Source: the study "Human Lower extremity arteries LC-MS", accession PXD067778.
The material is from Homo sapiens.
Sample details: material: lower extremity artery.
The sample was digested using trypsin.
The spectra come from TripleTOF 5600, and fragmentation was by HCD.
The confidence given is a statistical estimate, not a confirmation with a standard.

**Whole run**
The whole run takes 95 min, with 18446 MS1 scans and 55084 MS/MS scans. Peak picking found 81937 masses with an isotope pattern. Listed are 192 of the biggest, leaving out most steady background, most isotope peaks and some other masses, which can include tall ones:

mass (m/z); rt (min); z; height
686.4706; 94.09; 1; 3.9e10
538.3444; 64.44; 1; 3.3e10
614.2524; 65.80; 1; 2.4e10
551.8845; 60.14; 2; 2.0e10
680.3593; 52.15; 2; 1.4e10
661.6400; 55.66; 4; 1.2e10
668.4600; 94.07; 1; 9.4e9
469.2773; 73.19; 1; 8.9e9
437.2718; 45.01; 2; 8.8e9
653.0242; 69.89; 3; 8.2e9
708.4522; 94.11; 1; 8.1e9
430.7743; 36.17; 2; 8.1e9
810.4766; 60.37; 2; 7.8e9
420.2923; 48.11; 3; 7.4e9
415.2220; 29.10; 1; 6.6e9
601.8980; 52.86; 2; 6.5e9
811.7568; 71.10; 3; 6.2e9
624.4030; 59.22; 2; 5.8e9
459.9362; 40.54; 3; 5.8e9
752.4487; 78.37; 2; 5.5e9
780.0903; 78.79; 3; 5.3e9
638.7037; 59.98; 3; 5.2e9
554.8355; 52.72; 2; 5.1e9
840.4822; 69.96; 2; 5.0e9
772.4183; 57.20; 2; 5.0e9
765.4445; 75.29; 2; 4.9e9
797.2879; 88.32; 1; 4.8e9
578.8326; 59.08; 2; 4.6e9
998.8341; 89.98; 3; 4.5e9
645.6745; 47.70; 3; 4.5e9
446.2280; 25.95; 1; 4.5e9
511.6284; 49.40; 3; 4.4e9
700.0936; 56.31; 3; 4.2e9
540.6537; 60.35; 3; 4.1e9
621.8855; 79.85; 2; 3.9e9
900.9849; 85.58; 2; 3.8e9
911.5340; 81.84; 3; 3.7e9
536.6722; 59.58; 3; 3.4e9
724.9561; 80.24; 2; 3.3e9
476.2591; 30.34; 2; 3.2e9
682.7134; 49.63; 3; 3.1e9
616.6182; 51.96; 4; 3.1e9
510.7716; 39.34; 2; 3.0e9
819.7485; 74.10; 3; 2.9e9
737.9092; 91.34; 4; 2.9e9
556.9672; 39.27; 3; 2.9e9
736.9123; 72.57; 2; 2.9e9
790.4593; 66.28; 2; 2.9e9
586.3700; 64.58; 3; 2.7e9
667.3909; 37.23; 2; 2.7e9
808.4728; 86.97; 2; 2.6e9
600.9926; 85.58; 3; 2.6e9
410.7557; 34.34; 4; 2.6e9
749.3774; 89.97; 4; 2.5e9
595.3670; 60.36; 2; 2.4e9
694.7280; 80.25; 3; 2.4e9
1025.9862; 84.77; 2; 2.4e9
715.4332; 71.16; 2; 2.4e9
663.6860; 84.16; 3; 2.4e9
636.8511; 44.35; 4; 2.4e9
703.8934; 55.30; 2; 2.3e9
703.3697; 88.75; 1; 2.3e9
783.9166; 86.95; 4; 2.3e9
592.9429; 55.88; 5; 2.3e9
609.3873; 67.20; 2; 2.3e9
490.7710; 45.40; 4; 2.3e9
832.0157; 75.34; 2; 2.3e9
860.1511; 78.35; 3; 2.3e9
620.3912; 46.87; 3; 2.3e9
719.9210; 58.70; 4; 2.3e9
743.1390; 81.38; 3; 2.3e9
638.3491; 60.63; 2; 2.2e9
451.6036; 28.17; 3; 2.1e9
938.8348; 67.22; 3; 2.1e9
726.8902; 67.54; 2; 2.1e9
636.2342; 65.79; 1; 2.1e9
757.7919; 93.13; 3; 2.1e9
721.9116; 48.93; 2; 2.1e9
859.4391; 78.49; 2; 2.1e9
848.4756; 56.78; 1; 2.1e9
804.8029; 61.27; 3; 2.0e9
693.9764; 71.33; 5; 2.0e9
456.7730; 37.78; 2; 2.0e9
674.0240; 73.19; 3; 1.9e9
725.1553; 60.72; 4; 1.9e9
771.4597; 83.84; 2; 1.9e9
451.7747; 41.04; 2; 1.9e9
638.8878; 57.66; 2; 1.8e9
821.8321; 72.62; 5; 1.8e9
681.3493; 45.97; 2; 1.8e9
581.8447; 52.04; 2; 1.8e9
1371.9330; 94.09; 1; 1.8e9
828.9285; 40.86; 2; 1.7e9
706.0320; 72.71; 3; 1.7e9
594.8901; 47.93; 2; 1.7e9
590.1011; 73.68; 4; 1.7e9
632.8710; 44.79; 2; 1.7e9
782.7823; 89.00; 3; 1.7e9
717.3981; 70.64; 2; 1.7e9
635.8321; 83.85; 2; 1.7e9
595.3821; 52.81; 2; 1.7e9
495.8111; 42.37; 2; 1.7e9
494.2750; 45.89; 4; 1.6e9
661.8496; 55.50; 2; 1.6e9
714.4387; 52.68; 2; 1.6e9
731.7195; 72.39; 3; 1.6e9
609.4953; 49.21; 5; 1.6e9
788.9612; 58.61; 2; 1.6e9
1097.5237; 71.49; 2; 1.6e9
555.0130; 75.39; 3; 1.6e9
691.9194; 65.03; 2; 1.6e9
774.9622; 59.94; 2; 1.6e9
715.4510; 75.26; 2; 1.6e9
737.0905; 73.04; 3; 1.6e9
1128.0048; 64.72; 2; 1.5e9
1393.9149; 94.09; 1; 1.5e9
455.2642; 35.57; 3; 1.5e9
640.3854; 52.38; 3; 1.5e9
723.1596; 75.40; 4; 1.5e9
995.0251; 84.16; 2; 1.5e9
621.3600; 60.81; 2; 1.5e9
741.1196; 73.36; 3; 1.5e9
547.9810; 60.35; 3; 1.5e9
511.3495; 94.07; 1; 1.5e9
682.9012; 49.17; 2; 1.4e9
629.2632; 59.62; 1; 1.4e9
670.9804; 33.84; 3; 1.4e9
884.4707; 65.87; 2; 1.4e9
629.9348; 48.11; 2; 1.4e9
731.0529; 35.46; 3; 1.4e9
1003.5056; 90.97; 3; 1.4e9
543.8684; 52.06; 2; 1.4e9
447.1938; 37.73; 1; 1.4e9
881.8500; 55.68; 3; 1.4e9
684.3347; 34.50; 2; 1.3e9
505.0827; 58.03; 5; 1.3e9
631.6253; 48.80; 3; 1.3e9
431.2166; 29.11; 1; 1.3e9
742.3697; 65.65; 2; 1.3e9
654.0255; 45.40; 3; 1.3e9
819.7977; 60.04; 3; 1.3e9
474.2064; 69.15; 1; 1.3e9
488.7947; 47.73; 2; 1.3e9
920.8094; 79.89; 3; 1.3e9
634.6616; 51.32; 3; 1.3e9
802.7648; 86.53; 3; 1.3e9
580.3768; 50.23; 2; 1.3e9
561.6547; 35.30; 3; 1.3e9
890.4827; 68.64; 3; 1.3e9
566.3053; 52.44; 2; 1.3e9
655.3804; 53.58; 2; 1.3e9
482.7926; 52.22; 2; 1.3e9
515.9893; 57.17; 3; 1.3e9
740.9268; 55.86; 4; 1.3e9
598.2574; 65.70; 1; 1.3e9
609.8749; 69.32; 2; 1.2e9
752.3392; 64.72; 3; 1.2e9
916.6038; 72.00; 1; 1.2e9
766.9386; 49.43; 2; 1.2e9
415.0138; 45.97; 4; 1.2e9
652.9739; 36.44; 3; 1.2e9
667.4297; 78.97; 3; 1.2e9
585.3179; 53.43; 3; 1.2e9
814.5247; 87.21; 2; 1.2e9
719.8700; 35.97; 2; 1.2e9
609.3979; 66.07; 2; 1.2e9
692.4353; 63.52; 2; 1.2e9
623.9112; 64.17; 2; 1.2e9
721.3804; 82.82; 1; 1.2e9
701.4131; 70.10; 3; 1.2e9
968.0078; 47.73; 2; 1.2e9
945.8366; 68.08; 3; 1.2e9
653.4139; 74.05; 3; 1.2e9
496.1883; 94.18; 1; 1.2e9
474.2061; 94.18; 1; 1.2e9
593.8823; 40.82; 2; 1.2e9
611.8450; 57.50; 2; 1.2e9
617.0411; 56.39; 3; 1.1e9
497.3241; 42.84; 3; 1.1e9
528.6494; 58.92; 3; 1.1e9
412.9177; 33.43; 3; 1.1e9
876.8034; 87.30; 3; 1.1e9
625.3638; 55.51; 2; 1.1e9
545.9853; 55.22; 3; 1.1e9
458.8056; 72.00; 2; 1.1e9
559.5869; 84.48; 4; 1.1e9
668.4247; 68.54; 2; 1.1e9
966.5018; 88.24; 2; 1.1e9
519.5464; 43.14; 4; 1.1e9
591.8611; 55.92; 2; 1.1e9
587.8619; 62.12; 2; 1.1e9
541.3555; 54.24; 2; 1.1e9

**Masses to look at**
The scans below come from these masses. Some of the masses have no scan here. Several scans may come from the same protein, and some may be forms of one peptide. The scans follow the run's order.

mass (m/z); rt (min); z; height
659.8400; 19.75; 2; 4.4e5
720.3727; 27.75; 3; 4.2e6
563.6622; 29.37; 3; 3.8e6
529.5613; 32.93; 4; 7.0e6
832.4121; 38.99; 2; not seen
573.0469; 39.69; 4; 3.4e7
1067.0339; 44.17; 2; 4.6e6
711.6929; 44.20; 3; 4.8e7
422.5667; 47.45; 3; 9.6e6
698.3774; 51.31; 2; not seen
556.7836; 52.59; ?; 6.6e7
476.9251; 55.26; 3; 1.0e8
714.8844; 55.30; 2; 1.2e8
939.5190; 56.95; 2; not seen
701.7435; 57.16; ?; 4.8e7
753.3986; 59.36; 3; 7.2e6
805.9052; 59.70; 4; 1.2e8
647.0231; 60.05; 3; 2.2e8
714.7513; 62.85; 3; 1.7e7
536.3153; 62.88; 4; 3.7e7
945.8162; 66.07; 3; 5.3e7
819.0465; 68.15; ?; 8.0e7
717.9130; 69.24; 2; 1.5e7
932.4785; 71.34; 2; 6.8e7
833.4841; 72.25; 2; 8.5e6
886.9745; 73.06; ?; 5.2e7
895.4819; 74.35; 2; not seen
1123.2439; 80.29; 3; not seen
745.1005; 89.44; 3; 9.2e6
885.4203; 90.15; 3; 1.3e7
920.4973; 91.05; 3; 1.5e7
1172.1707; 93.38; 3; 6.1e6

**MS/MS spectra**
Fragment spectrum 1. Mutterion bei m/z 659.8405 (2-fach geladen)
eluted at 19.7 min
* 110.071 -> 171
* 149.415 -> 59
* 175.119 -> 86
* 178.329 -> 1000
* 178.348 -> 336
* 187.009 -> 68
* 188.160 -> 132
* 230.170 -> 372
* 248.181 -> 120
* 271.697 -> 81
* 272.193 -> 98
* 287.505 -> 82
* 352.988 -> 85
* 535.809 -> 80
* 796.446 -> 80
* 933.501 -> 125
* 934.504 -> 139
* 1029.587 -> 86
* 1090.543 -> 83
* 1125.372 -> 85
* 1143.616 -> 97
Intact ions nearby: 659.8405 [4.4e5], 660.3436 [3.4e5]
Explained peaks: none made
Possible peptides: unidentified

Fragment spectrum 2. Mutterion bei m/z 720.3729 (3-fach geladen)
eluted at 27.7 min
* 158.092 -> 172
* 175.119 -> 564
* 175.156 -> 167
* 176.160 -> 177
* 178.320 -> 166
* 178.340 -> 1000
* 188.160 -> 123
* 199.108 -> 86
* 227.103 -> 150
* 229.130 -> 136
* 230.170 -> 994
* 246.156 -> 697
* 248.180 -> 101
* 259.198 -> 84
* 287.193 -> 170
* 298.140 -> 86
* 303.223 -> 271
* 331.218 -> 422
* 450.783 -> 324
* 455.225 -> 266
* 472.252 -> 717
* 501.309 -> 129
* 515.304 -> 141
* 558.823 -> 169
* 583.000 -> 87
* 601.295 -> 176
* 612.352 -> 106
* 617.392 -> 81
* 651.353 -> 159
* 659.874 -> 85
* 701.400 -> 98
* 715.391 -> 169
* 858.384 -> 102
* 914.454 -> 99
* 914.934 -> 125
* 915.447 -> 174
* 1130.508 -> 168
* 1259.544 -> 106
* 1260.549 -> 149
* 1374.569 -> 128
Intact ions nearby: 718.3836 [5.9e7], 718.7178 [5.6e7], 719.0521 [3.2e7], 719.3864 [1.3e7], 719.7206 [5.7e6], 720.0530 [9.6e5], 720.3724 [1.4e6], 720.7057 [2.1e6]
Explained peaks:
- y1 +R, 175.119
- y2 +A, 246.156
- y4 +PE, 472.252
- y5 +E, 601.295
- y7 +QE, 858.384
- y10 +SAN, 1130.508
- y11 +E, 1259.544
- y12 +D, 1374.569
- y14++ +PK(+229.16), 914.934
- b1 +(+229.16)-T, 331.218
- b4++ +PK(+229.16)D, 450.783
- b5++ +E, 515.304
- b6++ +S, 558.823
- b8++ +AN, 651.353
- b9++ +Q, 715.391
- y1-NH3, 158.092
- y2-NH3, 229.130
- y4-NH3, 455.225
- a1, 303.223
- int. EP-CO, 199.108
- int. EP, 227.103
- int. PEA, 298.140
- tag ion, 230.170
- y11 M+1, 1260.549
Possible peptides:
  (+229.16)-TPK(+229.16)DESANQEEPEAR: secure
From: Vasodilator-stimulated phosphoprotein (VASP, P50552)

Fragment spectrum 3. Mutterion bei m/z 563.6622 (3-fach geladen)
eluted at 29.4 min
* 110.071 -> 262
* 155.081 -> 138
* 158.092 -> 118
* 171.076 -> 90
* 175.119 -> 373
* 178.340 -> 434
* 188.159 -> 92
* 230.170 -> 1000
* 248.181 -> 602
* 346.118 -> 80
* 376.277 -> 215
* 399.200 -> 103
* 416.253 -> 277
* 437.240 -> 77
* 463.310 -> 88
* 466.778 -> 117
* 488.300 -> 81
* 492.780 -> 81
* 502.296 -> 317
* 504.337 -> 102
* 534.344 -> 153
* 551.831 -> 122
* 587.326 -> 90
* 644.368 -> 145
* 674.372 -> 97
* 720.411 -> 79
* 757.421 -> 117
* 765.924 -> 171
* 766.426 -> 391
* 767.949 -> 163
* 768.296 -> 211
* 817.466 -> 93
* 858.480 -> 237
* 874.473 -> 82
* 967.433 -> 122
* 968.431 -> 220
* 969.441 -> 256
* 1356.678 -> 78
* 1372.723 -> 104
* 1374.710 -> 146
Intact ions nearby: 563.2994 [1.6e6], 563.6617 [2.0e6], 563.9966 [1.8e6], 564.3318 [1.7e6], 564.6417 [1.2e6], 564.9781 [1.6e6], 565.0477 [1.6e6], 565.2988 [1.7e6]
Explained peaks:
- y1 +R, 175.119
- y5, 587.326
- y8 +TAV, 858.480
- b3++ +(+229.16)-EK(+229.16)D, 416.253
- b4++ +T, 466.778
- b5++ +A, 502.296
- b6++ +V, 551.831
- b8++ +QG, 644.368
- y1-NH3, 158.092
- int. VQGN, 399.200
- tag ion, 230.170
Possible peptides:
  (+229.16)-EK(+229.16)DTAVQGNIR: secure
From: Peflin (PEF1, Q9UBV8)

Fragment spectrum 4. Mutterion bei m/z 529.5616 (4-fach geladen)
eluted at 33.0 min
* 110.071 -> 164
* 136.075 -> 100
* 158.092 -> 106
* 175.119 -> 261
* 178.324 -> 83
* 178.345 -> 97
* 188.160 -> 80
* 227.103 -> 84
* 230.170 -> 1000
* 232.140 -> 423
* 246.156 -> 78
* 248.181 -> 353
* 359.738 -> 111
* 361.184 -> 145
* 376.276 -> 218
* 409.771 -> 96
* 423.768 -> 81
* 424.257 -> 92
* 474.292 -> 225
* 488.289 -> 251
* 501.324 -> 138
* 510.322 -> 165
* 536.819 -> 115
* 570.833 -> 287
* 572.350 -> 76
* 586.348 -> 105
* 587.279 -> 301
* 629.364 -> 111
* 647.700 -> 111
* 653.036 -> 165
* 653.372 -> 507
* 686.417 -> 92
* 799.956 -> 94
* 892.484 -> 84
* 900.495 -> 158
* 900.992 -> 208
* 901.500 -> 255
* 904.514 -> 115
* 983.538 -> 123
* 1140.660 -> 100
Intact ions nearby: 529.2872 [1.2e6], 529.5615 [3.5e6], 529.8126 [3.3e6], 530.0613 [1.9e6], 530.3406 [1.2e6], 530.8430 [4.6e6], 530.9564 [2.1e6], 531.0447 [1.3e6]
Explained peaks:
- y1 +R, 175.119
- y2 +G, 232.140
- y3 +E, 361.184
- y5 +PE, 587.279
- y8 +PVK(+229.16), 1140.660
- y8++, 570.833
- b2++ +(+229.16)-MK(+229.16), 359.738
- b3++ +Q, 423.768
- b4++ +E, 488.289
- b5++ +P, 536.819
- b6++ +V, 586.348
- b7+++ +K(+229.16), 510.322
- y1-NH3, 158.092
- tag ion, 230.170
Possible peptides:
  (+229.16)-MK(+229.16)QEPVK(+229.16)PEEGR: secure
From: Transforming protein RhoA (RHOA, P61586)

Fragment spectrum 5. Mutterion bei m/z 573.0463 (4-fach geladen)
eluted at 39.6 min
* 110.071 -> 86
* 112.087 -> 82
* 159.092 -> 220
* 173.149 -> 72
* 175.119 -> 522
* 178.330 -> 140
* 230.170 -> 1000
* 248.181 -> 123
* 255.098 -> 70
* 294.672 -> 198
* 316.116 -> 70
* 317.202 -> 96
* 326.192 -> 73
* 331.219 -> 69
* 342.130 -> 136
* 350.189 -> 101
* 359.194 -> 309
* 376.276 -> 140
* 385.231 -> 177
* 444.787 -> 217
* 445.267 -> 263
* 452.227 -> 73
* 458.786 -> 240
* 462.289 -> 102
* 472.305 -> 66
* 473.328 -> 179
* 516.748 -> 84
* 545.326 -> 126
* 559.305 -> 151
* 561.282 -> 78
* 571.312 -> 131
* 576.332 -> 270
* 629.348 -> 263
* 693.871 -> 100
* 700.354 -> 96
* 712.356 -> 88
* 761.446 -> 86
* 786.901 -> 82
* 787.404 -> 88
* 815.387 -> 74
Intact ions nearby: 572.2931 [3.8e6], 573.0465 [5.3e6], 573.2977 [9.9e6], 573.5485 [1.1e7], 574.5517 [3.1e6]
Explained peaks:
- y1 +R, 175.119
- y2 +R, 331.219
- y4++ +WA, 294.672
- y5++ +E, 359.194
- y7++ +AD, 452.227
- y8++ +E, 516.748
- b1 +(+229.16)-S, 317.202
- b2 +Q, 445.267
- b3 +N, 559.305
- b4++ +K(+229.16), 458.786
- b7++ +PED, 629.348
- b8++ +E, 693.871
- b10++ +AD, 786.901
- y3-NH3, 385.231
- y4-NH3, 571.312
- y5-NH3, 700.354
- y5-H2O++, 350.189
- y6-NH3, 815.387
- int. DEA, 316.116
- int. PED, 342.130
- imm R-NH3, 112.087
- imm W, 159.092
- tag ion, 230.170
- b10++ M+1, 787.404
Possible peptides:
  (+229.16)-SQNK(+229.16)PEDEADEWARR: secure
From: LIM domain-binding protein 3 (LDB3, O75112)

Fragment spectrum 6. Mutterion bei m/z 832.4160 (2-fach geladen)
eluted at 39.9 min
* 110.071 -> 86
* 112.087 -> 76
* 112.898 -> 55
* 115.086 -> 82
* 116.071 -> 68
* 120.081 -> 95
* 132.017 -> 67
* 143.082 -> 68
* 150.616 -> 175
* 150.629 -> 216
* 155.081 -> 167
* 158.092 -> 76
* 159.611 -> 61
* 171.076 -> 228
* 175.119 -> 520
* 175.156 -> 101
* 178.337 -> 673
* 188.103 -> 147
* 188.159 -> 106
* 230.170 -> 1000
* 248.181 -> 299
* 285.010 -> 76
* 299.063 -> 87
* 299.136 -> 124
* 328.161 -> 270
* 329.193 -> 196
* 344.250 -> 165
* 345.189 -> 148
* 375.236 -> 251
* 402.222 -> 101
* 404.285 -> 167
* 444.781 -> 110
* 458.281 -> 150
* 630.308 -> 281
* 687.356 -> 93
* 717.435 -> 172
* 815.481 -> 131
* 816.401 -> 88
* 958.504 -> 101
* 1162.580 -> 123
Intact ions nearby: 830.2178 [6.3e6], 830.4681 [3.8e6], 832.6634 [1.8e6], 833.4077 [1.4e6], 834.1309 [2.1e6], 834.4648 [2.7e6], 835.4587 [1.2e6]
Explained peaks: none made
Possible peptides: no confident match

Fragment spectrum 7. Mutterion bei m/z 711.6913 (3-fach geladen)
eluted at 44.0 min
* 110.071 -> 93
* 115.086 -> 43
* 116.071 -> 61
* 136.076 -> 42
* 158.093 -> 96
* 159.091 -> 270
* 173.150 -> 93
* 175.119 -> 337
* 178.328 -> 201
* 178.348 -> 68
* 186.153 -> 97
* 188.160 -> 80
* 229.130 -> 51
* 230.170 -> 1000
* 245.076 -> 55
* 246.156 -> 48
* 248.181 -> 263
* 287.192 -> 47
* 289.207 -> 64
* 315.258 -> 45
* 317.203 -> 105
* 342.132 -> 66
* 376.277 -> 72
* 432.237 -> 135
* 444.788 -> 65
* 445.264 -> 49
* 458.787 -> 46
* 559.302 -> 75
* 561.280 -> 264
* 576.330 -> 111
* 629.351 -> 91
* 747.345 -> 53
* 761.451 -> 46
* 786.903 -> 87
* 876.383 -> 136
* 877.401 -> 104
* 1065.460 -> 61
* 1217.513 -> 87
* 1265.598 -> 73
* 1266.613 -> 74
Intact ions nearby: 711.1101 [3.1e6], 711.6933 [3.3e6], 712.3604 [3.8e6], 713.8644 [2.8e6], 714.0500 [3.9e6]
Compared with scan 5, this peptide measures about 156.10 Da lighter. Recurring here: that scan's b1, b2, b3, b4++, b7++, b10++ and y1.
Explained peaks:
- y1 +R, 175.119
- y2 +A, 246.156
- y3 +W, 432.237
- y4 +E, 561.280
- y6 +AD, 747.345
- y7 +E, 876.383
- y10 +PED, 1217.513
- b1 +(+229.16)-S, 317.203
- b2 +Q, 445.264
- b3 +N, 559.302
- b4++ +K(+229.16), 458.787
- b7++ +PED, 629.351
- b10++ +EAD, 786.903
- y1-NH3, 158.093
- y2-NH3, 229.130
- a1, 289.207
- int. ED, 245.076
- int. PED, 342.132
- imm W, 159.091
- tag ion, 230.170
Possible peptides:
  (+229.16)-SQNK(+229.16)PEDEADEWAR: secure
From: LIM domain-binding protein 3 (LDB3, O75112)

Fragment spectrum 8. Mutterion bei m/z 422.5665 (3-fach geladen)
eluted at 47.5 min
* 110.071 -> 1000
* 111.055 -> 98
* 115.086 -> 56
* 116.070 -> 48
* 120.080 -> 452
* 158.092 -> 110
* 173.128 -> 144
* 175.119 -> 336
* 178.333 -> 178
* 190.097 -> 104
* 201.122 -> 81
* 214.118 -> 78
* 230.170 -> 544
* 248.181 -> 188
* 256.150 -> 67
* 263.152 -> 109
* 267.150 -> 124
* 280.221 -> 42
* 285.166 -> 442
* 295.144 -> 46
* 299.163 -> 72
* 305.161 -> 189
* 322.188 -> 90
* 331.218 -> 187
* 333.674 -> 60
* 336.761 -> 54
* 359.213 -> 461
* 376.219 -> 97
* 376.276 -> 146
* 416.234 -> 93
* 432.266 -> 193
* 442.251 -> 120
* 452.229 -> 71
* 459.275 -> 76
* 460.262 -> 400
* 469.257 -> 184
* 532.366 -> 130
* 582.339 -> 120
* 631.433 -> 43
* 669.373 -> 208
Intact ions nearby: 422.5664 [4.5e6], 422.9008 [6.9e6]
Explained peaks:
- y1 +R, 175.119
- y2 +F, 322.188
- y3 +F, 469.257
- y4 +L, 582.339
- y5 +S, 669.373
- b1 +(+229.16)-E, 359.213
- b2 +T, 460.262
- b3++ +H, 299.163
- y1-NH3, 158.092
- y2-NH3, 305.161
- y3-NH3, 452.229
- b2-H2O, 442.251
- b4-H2O++, 333.674
- a1, 331.218
- a2, 432.266
- int. SL-CO, 173.128
- int. SL, 201.122
- int. FF-CO, 267.150
- int. FF, 295.144
- imm H, 110.071
- imm F, 120.080
- tag ion, 230.170
Possible peptides:
  (+229.16)-ETHSLFFR: secure
From: Dolichyl-diphosphooligosaccharide--protein glycosyltransferase 48 kDa subunit (DDOST, P39656)

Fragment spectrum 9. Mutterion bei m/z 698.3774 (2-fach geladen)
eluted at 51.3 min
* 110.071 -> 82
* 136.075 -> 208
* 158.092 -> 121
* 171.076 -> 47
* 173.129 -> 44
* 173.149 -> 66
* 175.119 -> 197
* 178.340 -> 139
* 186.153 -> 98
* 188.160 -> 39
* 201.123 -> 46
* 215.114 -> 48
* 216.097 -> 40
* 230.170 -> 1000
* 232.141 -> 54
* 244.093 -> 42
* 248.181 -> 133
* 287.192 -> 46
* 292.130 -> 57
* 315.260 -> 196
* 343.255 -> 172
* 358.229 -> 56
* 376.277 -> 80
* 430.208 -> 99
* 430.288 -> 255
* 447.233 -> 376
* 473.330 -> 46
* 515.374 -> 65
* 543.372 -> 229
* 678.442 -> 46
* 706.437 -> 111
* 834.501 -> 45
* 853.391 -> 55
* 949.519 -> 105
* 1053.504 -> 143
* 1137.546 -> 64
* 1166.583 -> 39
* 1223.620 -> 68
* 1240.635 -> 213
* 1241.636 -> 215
Explained peaks:
- y1 +R, 175.119
- y2 +G, 232.141
- y4 +NT, 447.233
- y7 +YQD, 853.391
- y9 +SL, 1053.504
- b1 +(+229.16)-I, 343.255
- b2 +S, 430.288
- b3 +L, 543.372
- b4 +Y, 706.437
- b5 +Q, 834.501
- b6 +D, 949.519
- y1-NH3, 158.092
- y2-NH3, 215.114
- y4-NH3, 430.208
- a1, 315.260
- a3, 515.374
- a4, 678.442
- int. SL-CO, 173.129
- int. SL, 201.123
- int. NT, 216.097
- int. QD, 244.093
- int. YQ, 292.130
- imm Y, 136.075
- tag ion, 230.170
Possible peptides:
  (+229.16)-ISLYQDNTGR: secure
From: Myotilin (MYOT, Q9UBF9)

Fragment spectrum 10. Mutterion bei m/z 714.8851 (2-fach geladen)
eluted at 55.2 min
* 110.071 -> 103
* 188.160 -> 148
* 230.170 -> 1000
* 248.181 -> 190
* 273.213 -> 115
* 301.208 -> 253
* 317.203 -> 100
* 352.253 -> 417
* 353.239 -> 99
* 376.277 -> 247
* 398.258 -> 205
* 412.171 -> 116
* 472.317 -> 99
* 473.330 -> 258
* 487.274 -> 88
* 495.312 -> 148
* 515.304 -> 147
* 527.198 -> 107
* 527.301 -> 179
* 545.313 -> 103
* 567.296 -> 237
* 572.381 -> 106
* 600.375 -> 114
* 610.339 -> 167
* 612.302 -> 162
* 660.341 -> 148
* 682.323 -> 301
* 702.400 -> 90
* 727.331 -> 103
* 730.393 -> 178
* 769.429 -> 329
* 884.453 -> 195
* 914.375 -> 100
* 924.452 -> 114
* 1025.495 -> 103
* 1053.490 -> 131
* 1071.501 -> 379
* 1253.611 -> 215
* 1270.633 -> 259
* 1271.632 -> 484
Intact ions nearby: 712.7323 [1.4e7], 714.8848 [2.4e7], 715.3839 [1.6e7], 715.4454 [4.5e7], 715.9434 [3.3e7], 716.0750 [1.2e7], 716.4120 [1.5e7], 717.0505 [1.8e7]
Explained peaks:
- y1 +K(+229.16), 376.277
- y2 +E(+21.98), 527.301
- y4 +LE, 769.429
- y5 +D, 884.453
- b1 +(+229.16)-S, 317.203
- b3 +ID, 545.313
- b4 +D, 660.341
- b7 +LEE(+21.98), 1053.490
- a7, 1025.495
- tag ion, 230.170
Possible peptides:
  (+229.16)-SIDDLEEK(+229.16) with a sodium ion in place of a proton (+21.982 Da); the site is not settled: probable
From: Isoform 3 of Tropomyosin alpha-1 chain (TPM1, P09493-3) (or a close relative)

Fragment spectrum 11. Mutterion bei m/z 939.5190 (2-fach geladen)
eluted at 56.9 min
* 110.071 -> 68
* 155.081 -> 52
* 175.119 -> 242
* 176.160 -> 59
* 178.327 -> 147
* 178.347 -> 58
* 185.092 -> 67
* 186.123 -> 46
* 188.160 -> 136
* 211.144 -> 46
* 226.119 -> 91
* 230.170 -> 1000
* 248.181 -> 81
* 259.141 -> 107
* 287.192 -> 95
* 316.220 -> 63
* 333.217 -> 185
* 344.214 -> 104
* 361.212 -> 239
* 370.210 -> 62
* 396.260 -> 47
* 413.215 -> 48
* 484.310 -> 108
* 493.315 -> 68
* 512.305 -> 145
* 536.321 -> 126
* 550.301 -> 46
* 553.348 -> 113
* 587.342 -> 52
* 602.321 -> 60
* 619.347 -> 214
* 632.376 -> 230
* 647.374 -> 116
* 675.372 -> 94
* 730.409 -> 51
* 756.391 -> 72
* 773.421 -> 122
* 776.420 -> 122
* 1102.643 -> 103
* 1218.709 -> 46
Explained peaks:
- y1 +R, 175.119
- y5, 553.348
- y11, 1102.643
- b1 +(+229.16)-G, 287.192
- b2 +G, 344.214
- b4 +PA, 512.305
- b5 +Y, 675.372
- b6 +T, 776.420
- y5-NH3, 536.321
- a2, 316.220
- a4, 484.310
- a5, 647.374
- int. GPA, 226.119
- int. PAGPQV, 550.301
- int. PQVPPL, 632.376
- tag ion, 230.170
Possible peptides:
  (+229.16)-GGPAYTPAGPQVPPLAR: probable
From: LIM domain-binding protein 3 (LDB3, O75112)

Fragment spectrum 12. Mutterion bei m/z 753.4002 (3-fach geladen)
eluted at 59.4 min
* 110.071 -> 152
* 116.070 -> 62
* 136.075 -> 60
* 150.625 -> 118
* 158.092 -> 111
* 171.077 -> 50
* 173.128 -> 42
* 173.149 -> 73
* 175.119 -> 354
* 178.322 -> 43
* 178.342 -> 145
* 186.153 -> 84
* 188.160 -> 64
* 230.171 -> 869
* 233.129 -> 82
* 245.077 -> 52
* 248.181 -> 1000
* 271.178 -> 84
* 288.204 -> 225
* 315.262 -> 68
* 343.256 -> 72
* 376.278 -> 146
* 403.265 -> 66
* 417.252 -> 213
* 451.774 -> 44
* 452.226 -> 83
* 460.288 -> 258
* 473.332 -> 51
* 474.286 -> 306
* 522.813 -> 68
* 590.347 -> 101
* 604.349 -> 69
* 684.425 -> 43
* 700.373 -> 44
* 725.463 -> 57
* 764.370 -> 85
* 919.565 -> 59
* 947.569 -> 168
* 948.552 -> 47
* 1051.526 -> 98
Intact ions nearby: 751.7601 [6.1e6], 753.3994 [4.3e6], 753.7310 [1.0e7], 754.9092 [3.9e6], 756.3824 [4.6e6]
Explained peaks: none made
Possible peptides: none found

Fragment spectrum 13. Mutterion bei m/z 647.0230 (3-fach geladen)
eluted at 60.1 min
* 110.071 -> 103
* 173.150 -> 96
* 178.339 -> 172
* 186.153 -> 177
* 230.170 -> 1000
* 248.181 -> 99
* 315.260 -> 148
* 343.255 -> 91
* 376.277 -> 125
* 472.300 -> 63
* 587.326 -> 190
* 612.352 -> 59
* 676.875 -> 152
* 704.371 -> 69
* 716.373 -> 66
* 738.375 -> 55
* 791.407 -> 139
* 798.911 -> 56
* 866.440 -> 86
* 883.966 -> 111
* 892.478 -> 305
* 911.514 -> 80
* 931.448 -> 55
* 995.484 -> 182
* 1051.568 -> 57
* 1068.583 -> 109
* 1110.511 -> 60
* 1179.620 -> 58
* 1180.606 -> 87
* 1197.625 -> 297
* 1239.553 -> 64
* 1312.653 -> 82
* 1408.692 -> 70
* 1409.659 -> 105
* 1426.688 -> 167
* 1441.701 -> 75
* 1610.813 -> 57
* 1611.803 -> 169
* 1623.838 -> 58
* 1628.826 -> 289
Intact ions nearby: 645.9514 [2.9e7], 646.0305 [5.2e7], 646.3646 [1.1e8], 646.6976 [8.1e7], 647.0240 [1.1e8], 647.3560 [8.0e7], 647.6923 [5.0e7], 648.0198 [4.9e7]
Explained peaks:
- y1 +K(+229.16), 376.277
- y8++, 612.352
- y9++ +E, 676.875
- b2 +(+229.16)-EI, 472.300
- b3 +D, 587.326
- b4 +E, 716.373
- tag ion, 230.170
Possible peptides:
  (+229.16)-EIDEYITQARDK(+229.16): probable
From: Receptor expression-enhancing protein 2 (REEP2, Q9BRK0)

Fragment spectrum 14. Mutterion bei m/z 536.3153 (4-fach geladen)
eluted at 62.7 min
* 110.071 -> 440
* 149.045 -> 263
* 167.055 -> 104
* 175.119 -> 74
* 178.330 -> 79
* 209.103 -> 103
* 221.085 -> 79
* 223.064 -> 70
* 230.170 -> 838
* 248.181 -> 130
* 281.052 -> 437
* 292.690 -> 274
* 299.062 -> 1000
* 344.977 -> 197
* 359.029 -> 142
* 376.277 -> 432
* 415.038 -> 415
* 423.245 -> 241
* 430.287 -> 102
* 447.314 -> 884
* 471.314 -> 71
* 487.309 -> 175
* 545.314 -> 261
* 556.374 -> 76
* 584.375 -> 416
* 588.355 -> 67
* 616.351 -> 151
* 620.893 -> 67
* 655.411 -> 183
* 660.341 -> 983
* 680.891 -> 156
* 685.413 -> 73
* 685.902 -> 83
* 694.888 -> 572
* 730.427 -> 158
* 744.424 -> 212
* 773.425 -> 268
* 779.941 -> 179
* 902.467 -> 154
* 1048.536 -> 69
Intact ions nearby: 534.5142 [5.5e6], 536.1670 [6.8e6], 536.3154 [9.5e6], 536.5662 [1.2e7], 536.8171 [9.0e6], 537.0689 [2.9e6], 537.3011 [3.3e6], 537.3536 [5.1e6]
Compared with scan 10, this peptide measures about 713.48 Da heavier. Recurring here: that scan's b3, b4 and y1.
Explained peaks:
- y1 +K(+229.16), 376.277
- y2 +A, 447.314
- y3 +H, 584.375
- y3++, 292.690
- y4 +A, 655.411
- y6++ +K(+229.16)V, 556.374
- y7++ +E, 620.893
- y8++ +E, 685.413
- b2 +(+229.16)-SI, 430.287
- b3 +D, 545.314
- b4 +D, 660.341
- b5 +L, 773.425
- b6 +E, 902.467
- b8++ +EK(+229.16), 694.888
- b9++ +V, 744.424
- b10++ +A, 779.941
- int. AH, 209.103
- int. EK(+229.16), 487.309
- int. EEK(+229.16), 616.351
- imm H, 110.071
- tag ion, 230.170
Possible peptides:
  (+229.16)-SIDDLEEK(+229.16)VAHAK(+229.16): secure
From: Isoform 3 of Tropomyosin alpha-1 chain (TPM1, P09493-3) (or a close relative)

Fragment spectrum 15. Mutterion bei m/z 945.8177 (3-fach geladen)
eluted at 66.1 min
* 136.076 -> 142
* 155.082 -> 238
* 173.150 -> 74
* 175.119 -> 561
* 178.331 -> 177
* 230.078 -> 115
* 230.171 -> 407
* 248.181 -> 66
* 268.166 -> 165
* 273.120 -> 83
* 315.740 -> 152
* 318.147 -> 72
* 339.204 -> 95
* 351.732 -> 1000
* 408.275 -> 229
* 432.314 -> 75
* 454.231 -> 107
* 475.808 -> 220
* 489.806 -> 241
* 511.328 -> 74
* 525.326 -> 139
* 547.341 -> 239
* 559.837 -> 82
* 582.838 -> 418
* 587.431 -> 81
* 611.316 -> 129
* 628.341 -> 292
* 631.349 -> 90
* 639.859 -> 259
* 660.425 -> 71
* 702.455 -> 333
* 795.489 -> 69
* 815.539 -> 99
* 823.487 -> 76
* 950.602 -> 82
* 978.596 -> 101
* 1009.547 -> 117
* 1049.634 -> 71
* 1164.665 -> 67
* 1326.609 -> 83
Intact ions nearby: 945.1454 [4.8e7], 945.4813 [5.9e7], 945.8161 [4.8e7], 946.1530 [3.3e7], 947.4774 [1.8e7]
Explained peaks: none made
Possible peptides: unidentified

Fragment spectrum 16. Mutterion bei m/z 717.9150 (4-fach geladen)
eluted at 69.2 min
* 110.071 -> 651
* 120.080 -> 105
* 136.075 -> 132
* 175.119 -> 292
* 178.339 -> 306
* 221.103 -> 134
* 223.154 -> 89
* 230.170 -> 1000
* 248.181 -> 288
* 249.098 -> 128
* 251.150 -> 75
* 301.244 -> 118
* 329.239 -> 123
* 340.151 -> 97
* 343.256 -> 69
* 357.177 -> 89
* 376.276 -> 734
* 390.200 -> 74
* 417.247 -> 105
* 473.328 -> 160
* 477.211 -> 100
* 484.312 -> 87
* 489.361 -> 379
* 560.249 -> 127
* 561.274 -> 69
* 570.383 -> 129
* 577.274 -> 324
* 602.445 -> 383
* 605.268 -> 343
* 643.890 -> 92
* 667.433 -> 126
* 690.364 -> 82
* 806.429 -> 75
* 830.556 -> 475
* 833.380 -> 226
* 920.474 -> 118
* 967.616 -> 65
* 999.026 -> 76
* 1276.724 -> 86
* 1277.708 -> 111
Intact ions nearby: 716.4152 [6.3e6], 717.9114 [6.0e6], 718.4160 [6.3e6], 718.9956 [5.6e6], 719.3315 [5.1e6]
Explained peaks:
- y1 +K(+229.16), 376.276
- y2 +P, 473.328
- y3 +P, 570.383
- y4 +P, 667.433
- b1 +(+229.16)-V, 329.239
- b8++, 643.890
- a1, 301.244
- tag ion, 230.170
Possible peptides:
  (+229.16)-VLEGDSVK(+229.16)LEC(+57.02)Q(+0.98)ISAIPPPK(+229.16): favoured
  (+229.16)-VLEGDSVK(+229.16)LEC(+57.02)QISAIPPPK(+229.16) with an M+1 precursor: outside chance
From: Myotilin (MYOT, Q9UBF9)

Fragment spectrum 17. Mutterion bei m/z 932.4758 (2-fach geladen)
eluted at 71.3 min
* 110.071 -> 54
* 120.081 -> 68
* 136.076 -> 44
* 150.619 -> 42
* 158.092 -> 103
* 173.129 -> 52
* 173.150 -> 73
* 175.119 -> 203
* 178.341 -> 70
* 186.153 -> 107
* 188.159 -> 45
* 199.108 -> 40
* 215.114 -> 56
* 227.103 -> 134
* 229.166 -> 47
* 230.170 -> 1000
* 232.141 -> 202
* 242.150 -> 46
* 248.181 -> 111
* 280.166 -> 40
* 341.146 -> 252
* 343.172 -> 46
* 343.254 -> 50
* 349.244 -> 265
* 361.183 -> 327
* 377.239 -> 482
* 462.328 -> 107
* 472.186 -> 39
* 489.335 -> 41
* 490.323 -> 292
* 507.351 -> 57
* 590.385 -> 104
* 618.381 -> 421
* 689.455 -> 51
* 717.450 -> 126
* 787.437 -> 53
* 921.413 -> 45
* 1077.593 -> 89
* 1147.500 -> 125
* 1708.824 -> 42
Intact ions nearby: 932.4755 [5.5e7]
Explained peaks:
- y1 +R, 175.119
- y2 +G, 232.141
- y3 +E, 361.183
- y8, 921.413
- y10 +PE, 1147.500
- b1 +(+229.16)-F, 377.239
- b2 +I, 490.323
- b3 +Q, 618.381
- b4 +V, 717.450
- y1-NH3, 158.092
- y2-NH3, 215.114
- y3-H2O, 343.172
- a1, 349.244
- a2, 462.328
- a3, 590.385
- a4, 689.455
- int. PE-CO, 199.108
- int. PE, 227.103
- int. IQ, 242.150
- int. PEN, 341.146
- int. PENM, 472.186
- imm F, 120.081
- tag ion, 230.170
Possible peptides:
  (+229.16)-FIQVPENMSIDEGR: secure
From: Myotilin (MYOT, Q9UBF9)

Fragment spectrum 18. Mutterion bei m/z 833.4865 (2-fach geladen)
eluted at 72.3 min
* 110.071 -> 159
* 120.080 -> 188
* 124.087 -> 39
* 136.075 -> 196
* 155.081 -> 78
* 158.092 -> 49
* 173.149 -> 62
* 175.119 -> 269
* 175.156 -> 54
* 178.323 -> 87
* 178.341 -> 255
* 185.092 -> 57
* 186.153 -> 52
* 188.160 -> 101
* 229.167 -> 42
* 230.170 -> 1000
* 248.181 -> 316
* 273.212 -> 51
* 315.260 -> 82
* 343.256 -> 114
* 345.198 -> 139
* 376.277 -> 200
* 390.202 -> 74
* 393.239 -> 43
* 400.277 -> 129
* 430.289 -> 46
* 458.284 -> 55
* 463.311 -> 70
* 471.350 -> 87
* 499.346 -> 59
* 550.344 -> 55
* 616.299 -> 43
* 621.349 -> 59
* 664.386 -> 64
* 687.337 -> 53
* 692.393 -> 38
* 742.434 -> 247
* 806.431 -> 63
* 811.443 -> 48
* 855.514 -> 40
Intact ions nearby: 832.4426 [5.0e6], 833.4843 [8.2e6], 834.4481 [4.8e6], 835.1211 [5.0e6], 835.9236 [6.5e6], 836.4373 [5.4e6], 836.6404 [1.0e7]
Explained peaks:
- y1 +K(+229.16), 376.277
- y2 +S, 463.311
- y3 +S, 550.344
- y4 +N, 664.386
- b1 +(+229.16)-L, 343.256
- b2 +G, 400.277
- b3 +V, 499.346
- b5 +QD, 742.434
- b6 +L, 855.514
- a1, 315.260
- a3, 471.350
- imm F, 120.080
- tag ion, 230.170
Possible peptides:
  (+229.16)-LGVQDLFNSSK(+229.16): secure
From: Leukocyte elastase inhibitor (SERPINB1, P30740)

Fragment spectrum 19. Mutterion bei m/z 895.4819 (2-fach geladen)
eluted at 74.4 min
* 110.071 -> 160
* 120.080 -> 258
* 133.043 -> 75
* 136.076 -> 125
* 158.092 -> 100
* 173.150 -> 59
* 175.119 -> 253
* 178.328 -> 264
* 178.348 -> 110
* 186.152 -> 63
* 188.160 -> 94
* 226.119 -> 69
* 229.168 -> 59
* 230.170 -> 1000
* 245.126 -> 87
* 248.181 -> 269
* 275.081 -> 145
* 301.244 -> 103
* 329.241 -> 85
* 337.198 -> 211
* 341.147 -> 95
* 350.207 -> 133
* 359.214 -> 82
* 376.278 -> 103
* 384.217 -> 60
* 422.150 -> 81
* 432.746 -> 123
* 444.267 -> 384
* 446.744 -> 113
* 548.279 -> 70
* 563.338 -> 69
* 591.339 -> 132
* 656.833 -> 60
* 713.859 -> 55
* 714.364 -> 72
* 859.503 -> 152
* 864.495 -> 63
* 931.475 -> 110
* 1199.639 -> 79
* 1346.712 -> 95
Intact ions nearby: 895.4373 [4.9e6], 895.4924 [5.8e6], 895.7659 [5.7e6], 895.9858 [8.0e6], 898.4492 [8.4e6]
Explained peaks:
- y1 +R, 175.119
- y8, 859.503
- y11 +PQD, 1199.639
- y12 +F, 1346.712
- b1 +(+229.16)-V, 329.241
- b2 +D, 444.267
- b3 +F, 591.339
- b6 +PQD, 931.475
- y1-NH3, 158.092
- a1, 301.244
- a3, 563.338
- int. PQD, 341.147
- imm F, 120.080
- tag ion, 230.170
Possible peptides:
  (+229.16)-VDFPQDQLTALTGR: probable
From: Malate dehydrogenase, mitochondrial (MDH2, P40926)

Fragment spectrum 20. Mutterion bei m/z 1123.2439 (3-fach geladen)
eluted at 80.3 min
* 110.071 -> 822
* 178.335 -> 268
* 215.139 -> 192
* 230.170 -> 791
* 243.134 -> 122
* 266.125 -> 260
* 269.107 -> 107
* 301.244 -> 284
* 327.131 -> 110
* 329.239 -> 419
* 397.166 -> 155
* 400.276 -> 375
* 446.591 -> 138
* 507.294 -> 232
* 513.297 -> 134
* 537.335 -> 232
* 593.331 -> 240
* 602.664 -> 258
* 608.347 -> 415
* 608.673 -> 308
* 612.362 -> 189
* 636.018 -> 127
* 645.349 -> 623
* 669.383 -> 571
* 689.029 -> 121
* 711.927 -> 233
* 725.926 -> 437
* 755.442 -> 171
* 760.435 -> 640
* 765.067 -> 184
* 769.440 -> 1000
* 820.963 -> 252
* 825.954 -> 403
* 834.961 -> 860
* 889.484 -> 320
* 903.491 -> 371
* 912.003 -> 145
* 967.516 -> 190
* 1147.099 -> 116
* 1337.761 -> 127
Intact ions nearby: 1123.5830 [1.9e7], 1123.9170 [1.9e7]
Explained peaks:
- b1 +(+229.16)-V, 329.239
- b2 +A, 400.276
- b3 +H, 537.335
- b7++, 612.362
- b8 +N, 1337.761
- b8++, 669.383
- b9++ +L, 725.926
- b10++ +S, 769.440
- b11++ +M, 834.961
- b12++ +H, 903.491
- b13++ +Q, 967.516
- b16++ +MLD, 1147.099
- b10-H2O++, 760.435
- b11-H2O++, 825.954
- a1, 301.244
- int. TL, 215.139
- int. LE, 243.134
- int. HQ, 266.125
- int. MH, 269.107
- int. MHQ, 397.166
- imm H, 110.071
- tag ion, 230.170
Possible peptides:
  (+229.16)-VAHAK(+229.16)EENLSMHQMLDQTLLELNNM: probable
From: Isoform 3 of Tropomyosin alpha-1 chain (TPM1, P09493-3) (or a close relative)

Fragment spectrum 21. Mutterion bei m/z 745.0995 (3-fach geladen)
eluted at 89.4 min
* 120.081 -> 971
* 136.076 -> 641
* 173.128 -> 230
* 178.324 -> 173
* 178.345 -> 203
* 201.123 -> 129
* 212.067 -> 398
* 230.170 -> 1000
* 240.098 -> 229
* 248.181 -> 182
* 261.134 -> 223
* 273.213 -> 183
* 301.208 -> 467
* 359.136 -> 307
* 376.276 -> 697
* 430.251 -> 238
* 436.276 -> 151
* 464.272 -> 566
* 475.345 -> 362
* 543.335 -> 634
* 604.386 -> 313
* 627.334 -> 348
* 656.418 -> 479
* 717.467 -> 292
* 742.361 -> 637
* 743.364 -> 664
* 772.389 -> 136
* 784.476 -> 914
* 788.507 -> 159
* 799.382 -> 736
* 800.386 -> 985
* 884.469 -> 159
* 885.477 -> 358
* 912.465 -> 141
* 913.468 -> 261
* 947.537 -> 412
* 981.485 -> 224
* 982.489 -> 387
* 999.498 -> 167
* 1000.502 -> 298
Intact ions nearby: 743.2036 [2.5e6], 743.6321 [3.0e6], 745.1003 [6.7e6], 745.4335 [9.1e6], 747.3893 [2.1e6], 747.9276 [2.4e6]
Explained peaks:
- y1 +K(+229.16), 376.276
- y2 +V, 475.345
- y3 +E, 604.386
- y4 +L, 717.467
- y5 +A, 788.507
- b2 +(+229.16)-EA, 430.251
- b3 +L, 543.335
- b4 +L, 656.418
- b5 +Q, 784.476
- b6 +Y, 947.537
- imm Y, 136.076
- tag ion, 230.170
Possible peptides:
  (+229.16)-EALLQYLEQQALEVK(+229.16): secure
From: Tropomodulin-4 (TMOD4, Q9NZQ9)

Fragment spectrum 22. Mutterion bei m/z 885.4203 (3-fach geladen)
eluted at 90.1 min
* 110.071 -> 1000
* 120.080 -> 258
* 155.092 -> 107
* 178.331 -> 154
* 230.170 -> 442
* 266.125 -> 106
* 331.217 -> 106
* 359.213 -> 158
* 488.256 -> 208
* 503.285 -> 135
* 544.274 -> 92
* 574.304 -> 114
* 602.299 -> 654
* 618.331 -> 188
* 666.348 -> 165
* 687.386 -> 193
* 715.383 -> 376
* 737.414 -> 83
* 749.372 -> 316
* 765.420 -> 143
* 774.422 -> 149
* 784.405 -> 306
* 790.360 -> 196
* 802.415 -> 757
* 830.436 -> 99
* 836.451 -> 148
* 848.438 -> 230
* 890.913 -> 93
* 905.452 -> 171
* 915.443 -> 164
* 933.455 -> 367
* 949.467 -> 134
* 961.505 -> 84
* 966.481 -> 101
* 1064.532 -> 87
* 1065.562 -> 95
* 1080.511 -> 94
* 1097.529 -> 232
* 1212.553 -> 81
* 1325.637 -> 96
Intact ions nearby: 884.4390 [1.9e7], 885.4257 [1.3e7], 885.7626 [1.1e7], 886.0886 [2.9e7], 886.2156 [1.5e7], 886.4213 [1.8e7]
Explained peaks:
- y9, 1097.529
- y10 +D, 1212.553
- y11 +L, 1325.637
- b1 +(+229.16)-E, 359.213
- b2 +E, 488.256
- b3 +N, 602.299
- b4 +L, 715.383
- b5 +S, 802.415
- b6 +M, 933.455
- b5-H2O, 784.405
- b6-H2O, 915.443
- a1, 331.217
- a3, 574.304
- a4, 687.386
- a5, 774.422
- int. HQ, 266.125
- imm H, 110.071
- tag ion, 230.170
Possible peptides:
  (+229.16)-EENLSMHQMLDQTLLELNNM with a sodium ion in place of a proton (+21.982 Da); the site is not settled: uncertain
From: Isoform 3 of Tropomyosin alpha-1 chain (TPM1, P09493-3) (or a close relative), if the peptide is right

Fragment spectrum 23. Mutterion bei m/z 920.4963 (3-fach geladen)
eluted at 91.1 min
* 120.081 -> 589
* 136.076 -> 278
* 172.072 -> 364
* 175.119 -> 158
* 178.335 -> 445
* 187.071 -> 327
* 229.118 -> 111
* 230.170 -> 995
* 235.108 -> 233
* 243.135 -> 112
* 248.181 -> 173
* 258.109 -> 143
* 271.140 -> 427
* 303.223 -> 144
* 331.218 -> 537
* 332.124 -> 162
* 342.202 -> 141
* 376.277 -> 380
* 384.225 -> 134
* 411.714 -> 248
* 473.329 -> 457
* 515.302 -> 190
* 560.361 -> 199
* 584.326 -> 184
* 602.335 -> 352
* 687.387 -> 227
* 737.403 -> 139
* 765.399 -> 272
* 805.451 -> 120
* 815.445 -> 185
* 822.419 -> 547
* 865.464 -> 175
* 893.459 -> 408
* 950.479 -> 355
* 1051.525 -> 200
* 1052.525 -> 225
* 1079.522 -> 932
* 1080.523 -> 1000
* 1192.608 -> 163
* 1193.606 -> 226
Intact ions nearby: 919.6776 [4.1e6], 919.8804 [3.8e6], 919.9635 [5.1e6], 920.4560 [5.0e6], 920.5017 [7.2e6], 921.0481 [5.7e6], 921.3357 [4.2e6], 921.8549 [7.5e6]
Explained peaks:
- y1 +K(+229.16), 376.277
- y5, 805.451
- b4, 687.387
- b5 +Q, 815.445
- y7-NH3++, 515.302
- y20-H2O++, 1192.608
- tag ion, 230.170
Possible peptides:
  (+229.16)-QTLDQLSEIGQDVGQLLDNSK(+229.16): uncertain
From: Utrophin (UTRN, P46939), if the peptide is right

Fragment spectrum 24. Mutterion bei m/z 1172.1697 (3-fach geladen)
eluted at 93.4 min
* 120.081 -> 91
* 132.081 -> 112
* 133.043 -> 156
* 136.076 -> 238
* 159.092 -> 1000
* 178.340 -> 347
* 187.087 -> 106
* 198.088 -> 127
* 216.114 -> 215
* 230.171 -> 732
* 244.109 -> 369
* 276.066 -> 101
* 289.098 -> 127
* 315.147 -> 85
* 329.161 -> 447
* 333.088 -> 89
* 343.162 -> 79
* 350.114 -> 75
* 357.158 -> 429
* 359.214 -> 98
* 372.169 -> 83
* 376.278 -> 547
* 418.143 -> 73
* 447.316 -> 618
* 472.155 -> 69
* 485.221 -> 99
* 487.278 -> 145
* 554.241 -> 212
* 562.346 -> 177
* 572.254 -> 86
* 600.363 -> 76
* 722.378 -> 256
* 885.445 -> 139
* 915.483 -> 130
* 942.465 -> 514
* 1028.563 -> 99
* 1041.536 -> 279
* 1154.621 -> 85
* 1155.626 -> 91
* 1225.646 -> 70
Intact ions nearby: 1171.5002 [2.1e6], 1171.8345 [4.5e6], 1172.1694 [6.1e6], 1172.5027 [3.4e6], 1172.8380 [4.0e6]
Explained peaks: none made
Possible peptides: unassigned

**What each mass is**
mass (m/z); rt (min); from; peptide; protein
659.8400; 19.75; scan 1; unknown; -
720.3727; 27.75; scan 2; (+229.16)-TPK(+229.16)DESANQEEPEAR; VASP
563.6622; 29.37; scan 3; (+229.16)-EK(+229.16)DTAVQGNIR; PEF1
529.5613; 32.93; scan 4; (+229.16)-MK(+229.16)QEPVK(+229.16)PEEGR; RHOA
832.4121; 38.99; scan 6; unknown; -
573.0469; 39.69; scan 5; (+229.16)-SQNK(+229.16)PEDEADEWARR; LDB3
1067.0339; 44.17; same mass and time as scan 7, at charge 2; (+229.16)-SQNK(+229.16)PEDEADEWAR; LDB3
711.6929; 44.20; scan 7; (+229.16)-SQNK(+229.16)PEDEADEWAR; LDB3
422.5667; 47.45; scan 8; (+229.16)-ETHSLFFR; DDOST
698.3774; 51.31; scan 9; (+229.16)-ISLYQDNTGR; MYOT
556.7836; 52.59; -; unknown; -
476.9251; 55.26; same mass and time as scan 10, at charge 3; (+229.16)-SIDDLEEK(+229.16) + a sodium ion in place of a proton (+21.982 Da) (site open); TPM1 (or a close relative)
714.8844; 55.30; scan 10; (+229.16)-SIDDLEEK(+229.16) with a sodium ion in place of a proton (+21.982 Da) (unlocalised); TPM1 (or a close relative)
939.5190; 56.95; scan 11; (+229.16)-GGPAYTPAGPQVPPLAR; LDB3
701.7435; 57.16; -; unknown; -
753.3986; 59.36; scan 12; unknown; -
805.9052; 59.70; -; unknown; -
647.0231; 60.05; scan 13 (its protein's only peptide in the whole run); (+229.16)-EIDEYITQARDK(+229.16); REEP2 (rests on one peptide)
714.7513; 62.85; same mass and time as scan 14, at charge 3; (+229.16)-SIDDLEEK(+229.16)VAHAK(+229.16); TPM1 (or a close relative)
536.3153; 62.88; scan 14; (+229.16)-SIDDLEEK(+229.16)VAHAK(+229.16); TPM1 (or a close relative)
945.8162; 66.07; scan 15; unknown; -
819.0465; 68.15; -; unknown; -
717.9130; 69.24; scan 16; (+229.16)-VLEGDSVK(+229.16)LEC(+57.02)Q(+0.98)ISAIPPPK(+229.16) (uncertain); MYOT
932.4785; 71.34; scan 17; (+229.16)-FIQVPENMSIDEGR; MYOT
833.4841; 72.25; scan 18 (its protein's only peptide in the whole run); (+229.16)-LGVQDLFNSSK(+229.16); SERPINB1 (rests on one peptide)
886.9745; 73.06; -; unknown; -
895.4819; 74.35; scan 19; (+229.16)-VDFPQDQLTALTGR; MDH2
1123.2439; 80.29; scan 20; (+229.16)-VAHAK(+229.16)EENLSMHQMLDQTLLELNNM; TPM1 (or a close relative)
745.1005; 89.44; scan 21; (+229.16)-EALLQYLEQQALEVK(+229.16); TMOD4
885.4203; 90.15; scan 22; (+229.16)-EENLSMHQMLDQTLLELNNM, carrying a sodium ion in place of a proton (+21.982 Da) at an undetermined site (only a guess); TPM1 (or a close relative), if the peptide is right
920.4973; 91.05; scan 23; (+229.16)-QTLDQLSEIGQDVGQLLDNSK(+229.16) (uncertain); UTRN, if the peptide is right
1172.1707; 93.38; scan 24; unknown; -

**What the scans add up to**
- Scans 5, 7 and 11: 3 peptides of LIM domain-binding protein 3 (LDB3, O75112). These scans cover residues 252-266 and 517-533 of its 727 residues.
- Scans 9, 16 and 17: 3 peptides of Myotilin (MYOT, Q9UBF9). These scans cover residues 252-265, 360-379 and 396-405 of its 498 residues.
- Scans 10, 14 and 20: 3 peptides of Isoform 3 of Tropomyosin alpha-1 chain (TPM1, P09493-3). These scans cover residues 252-284 of its 284 residues. Each could also come from a close relative. Scan 22 may belong here too.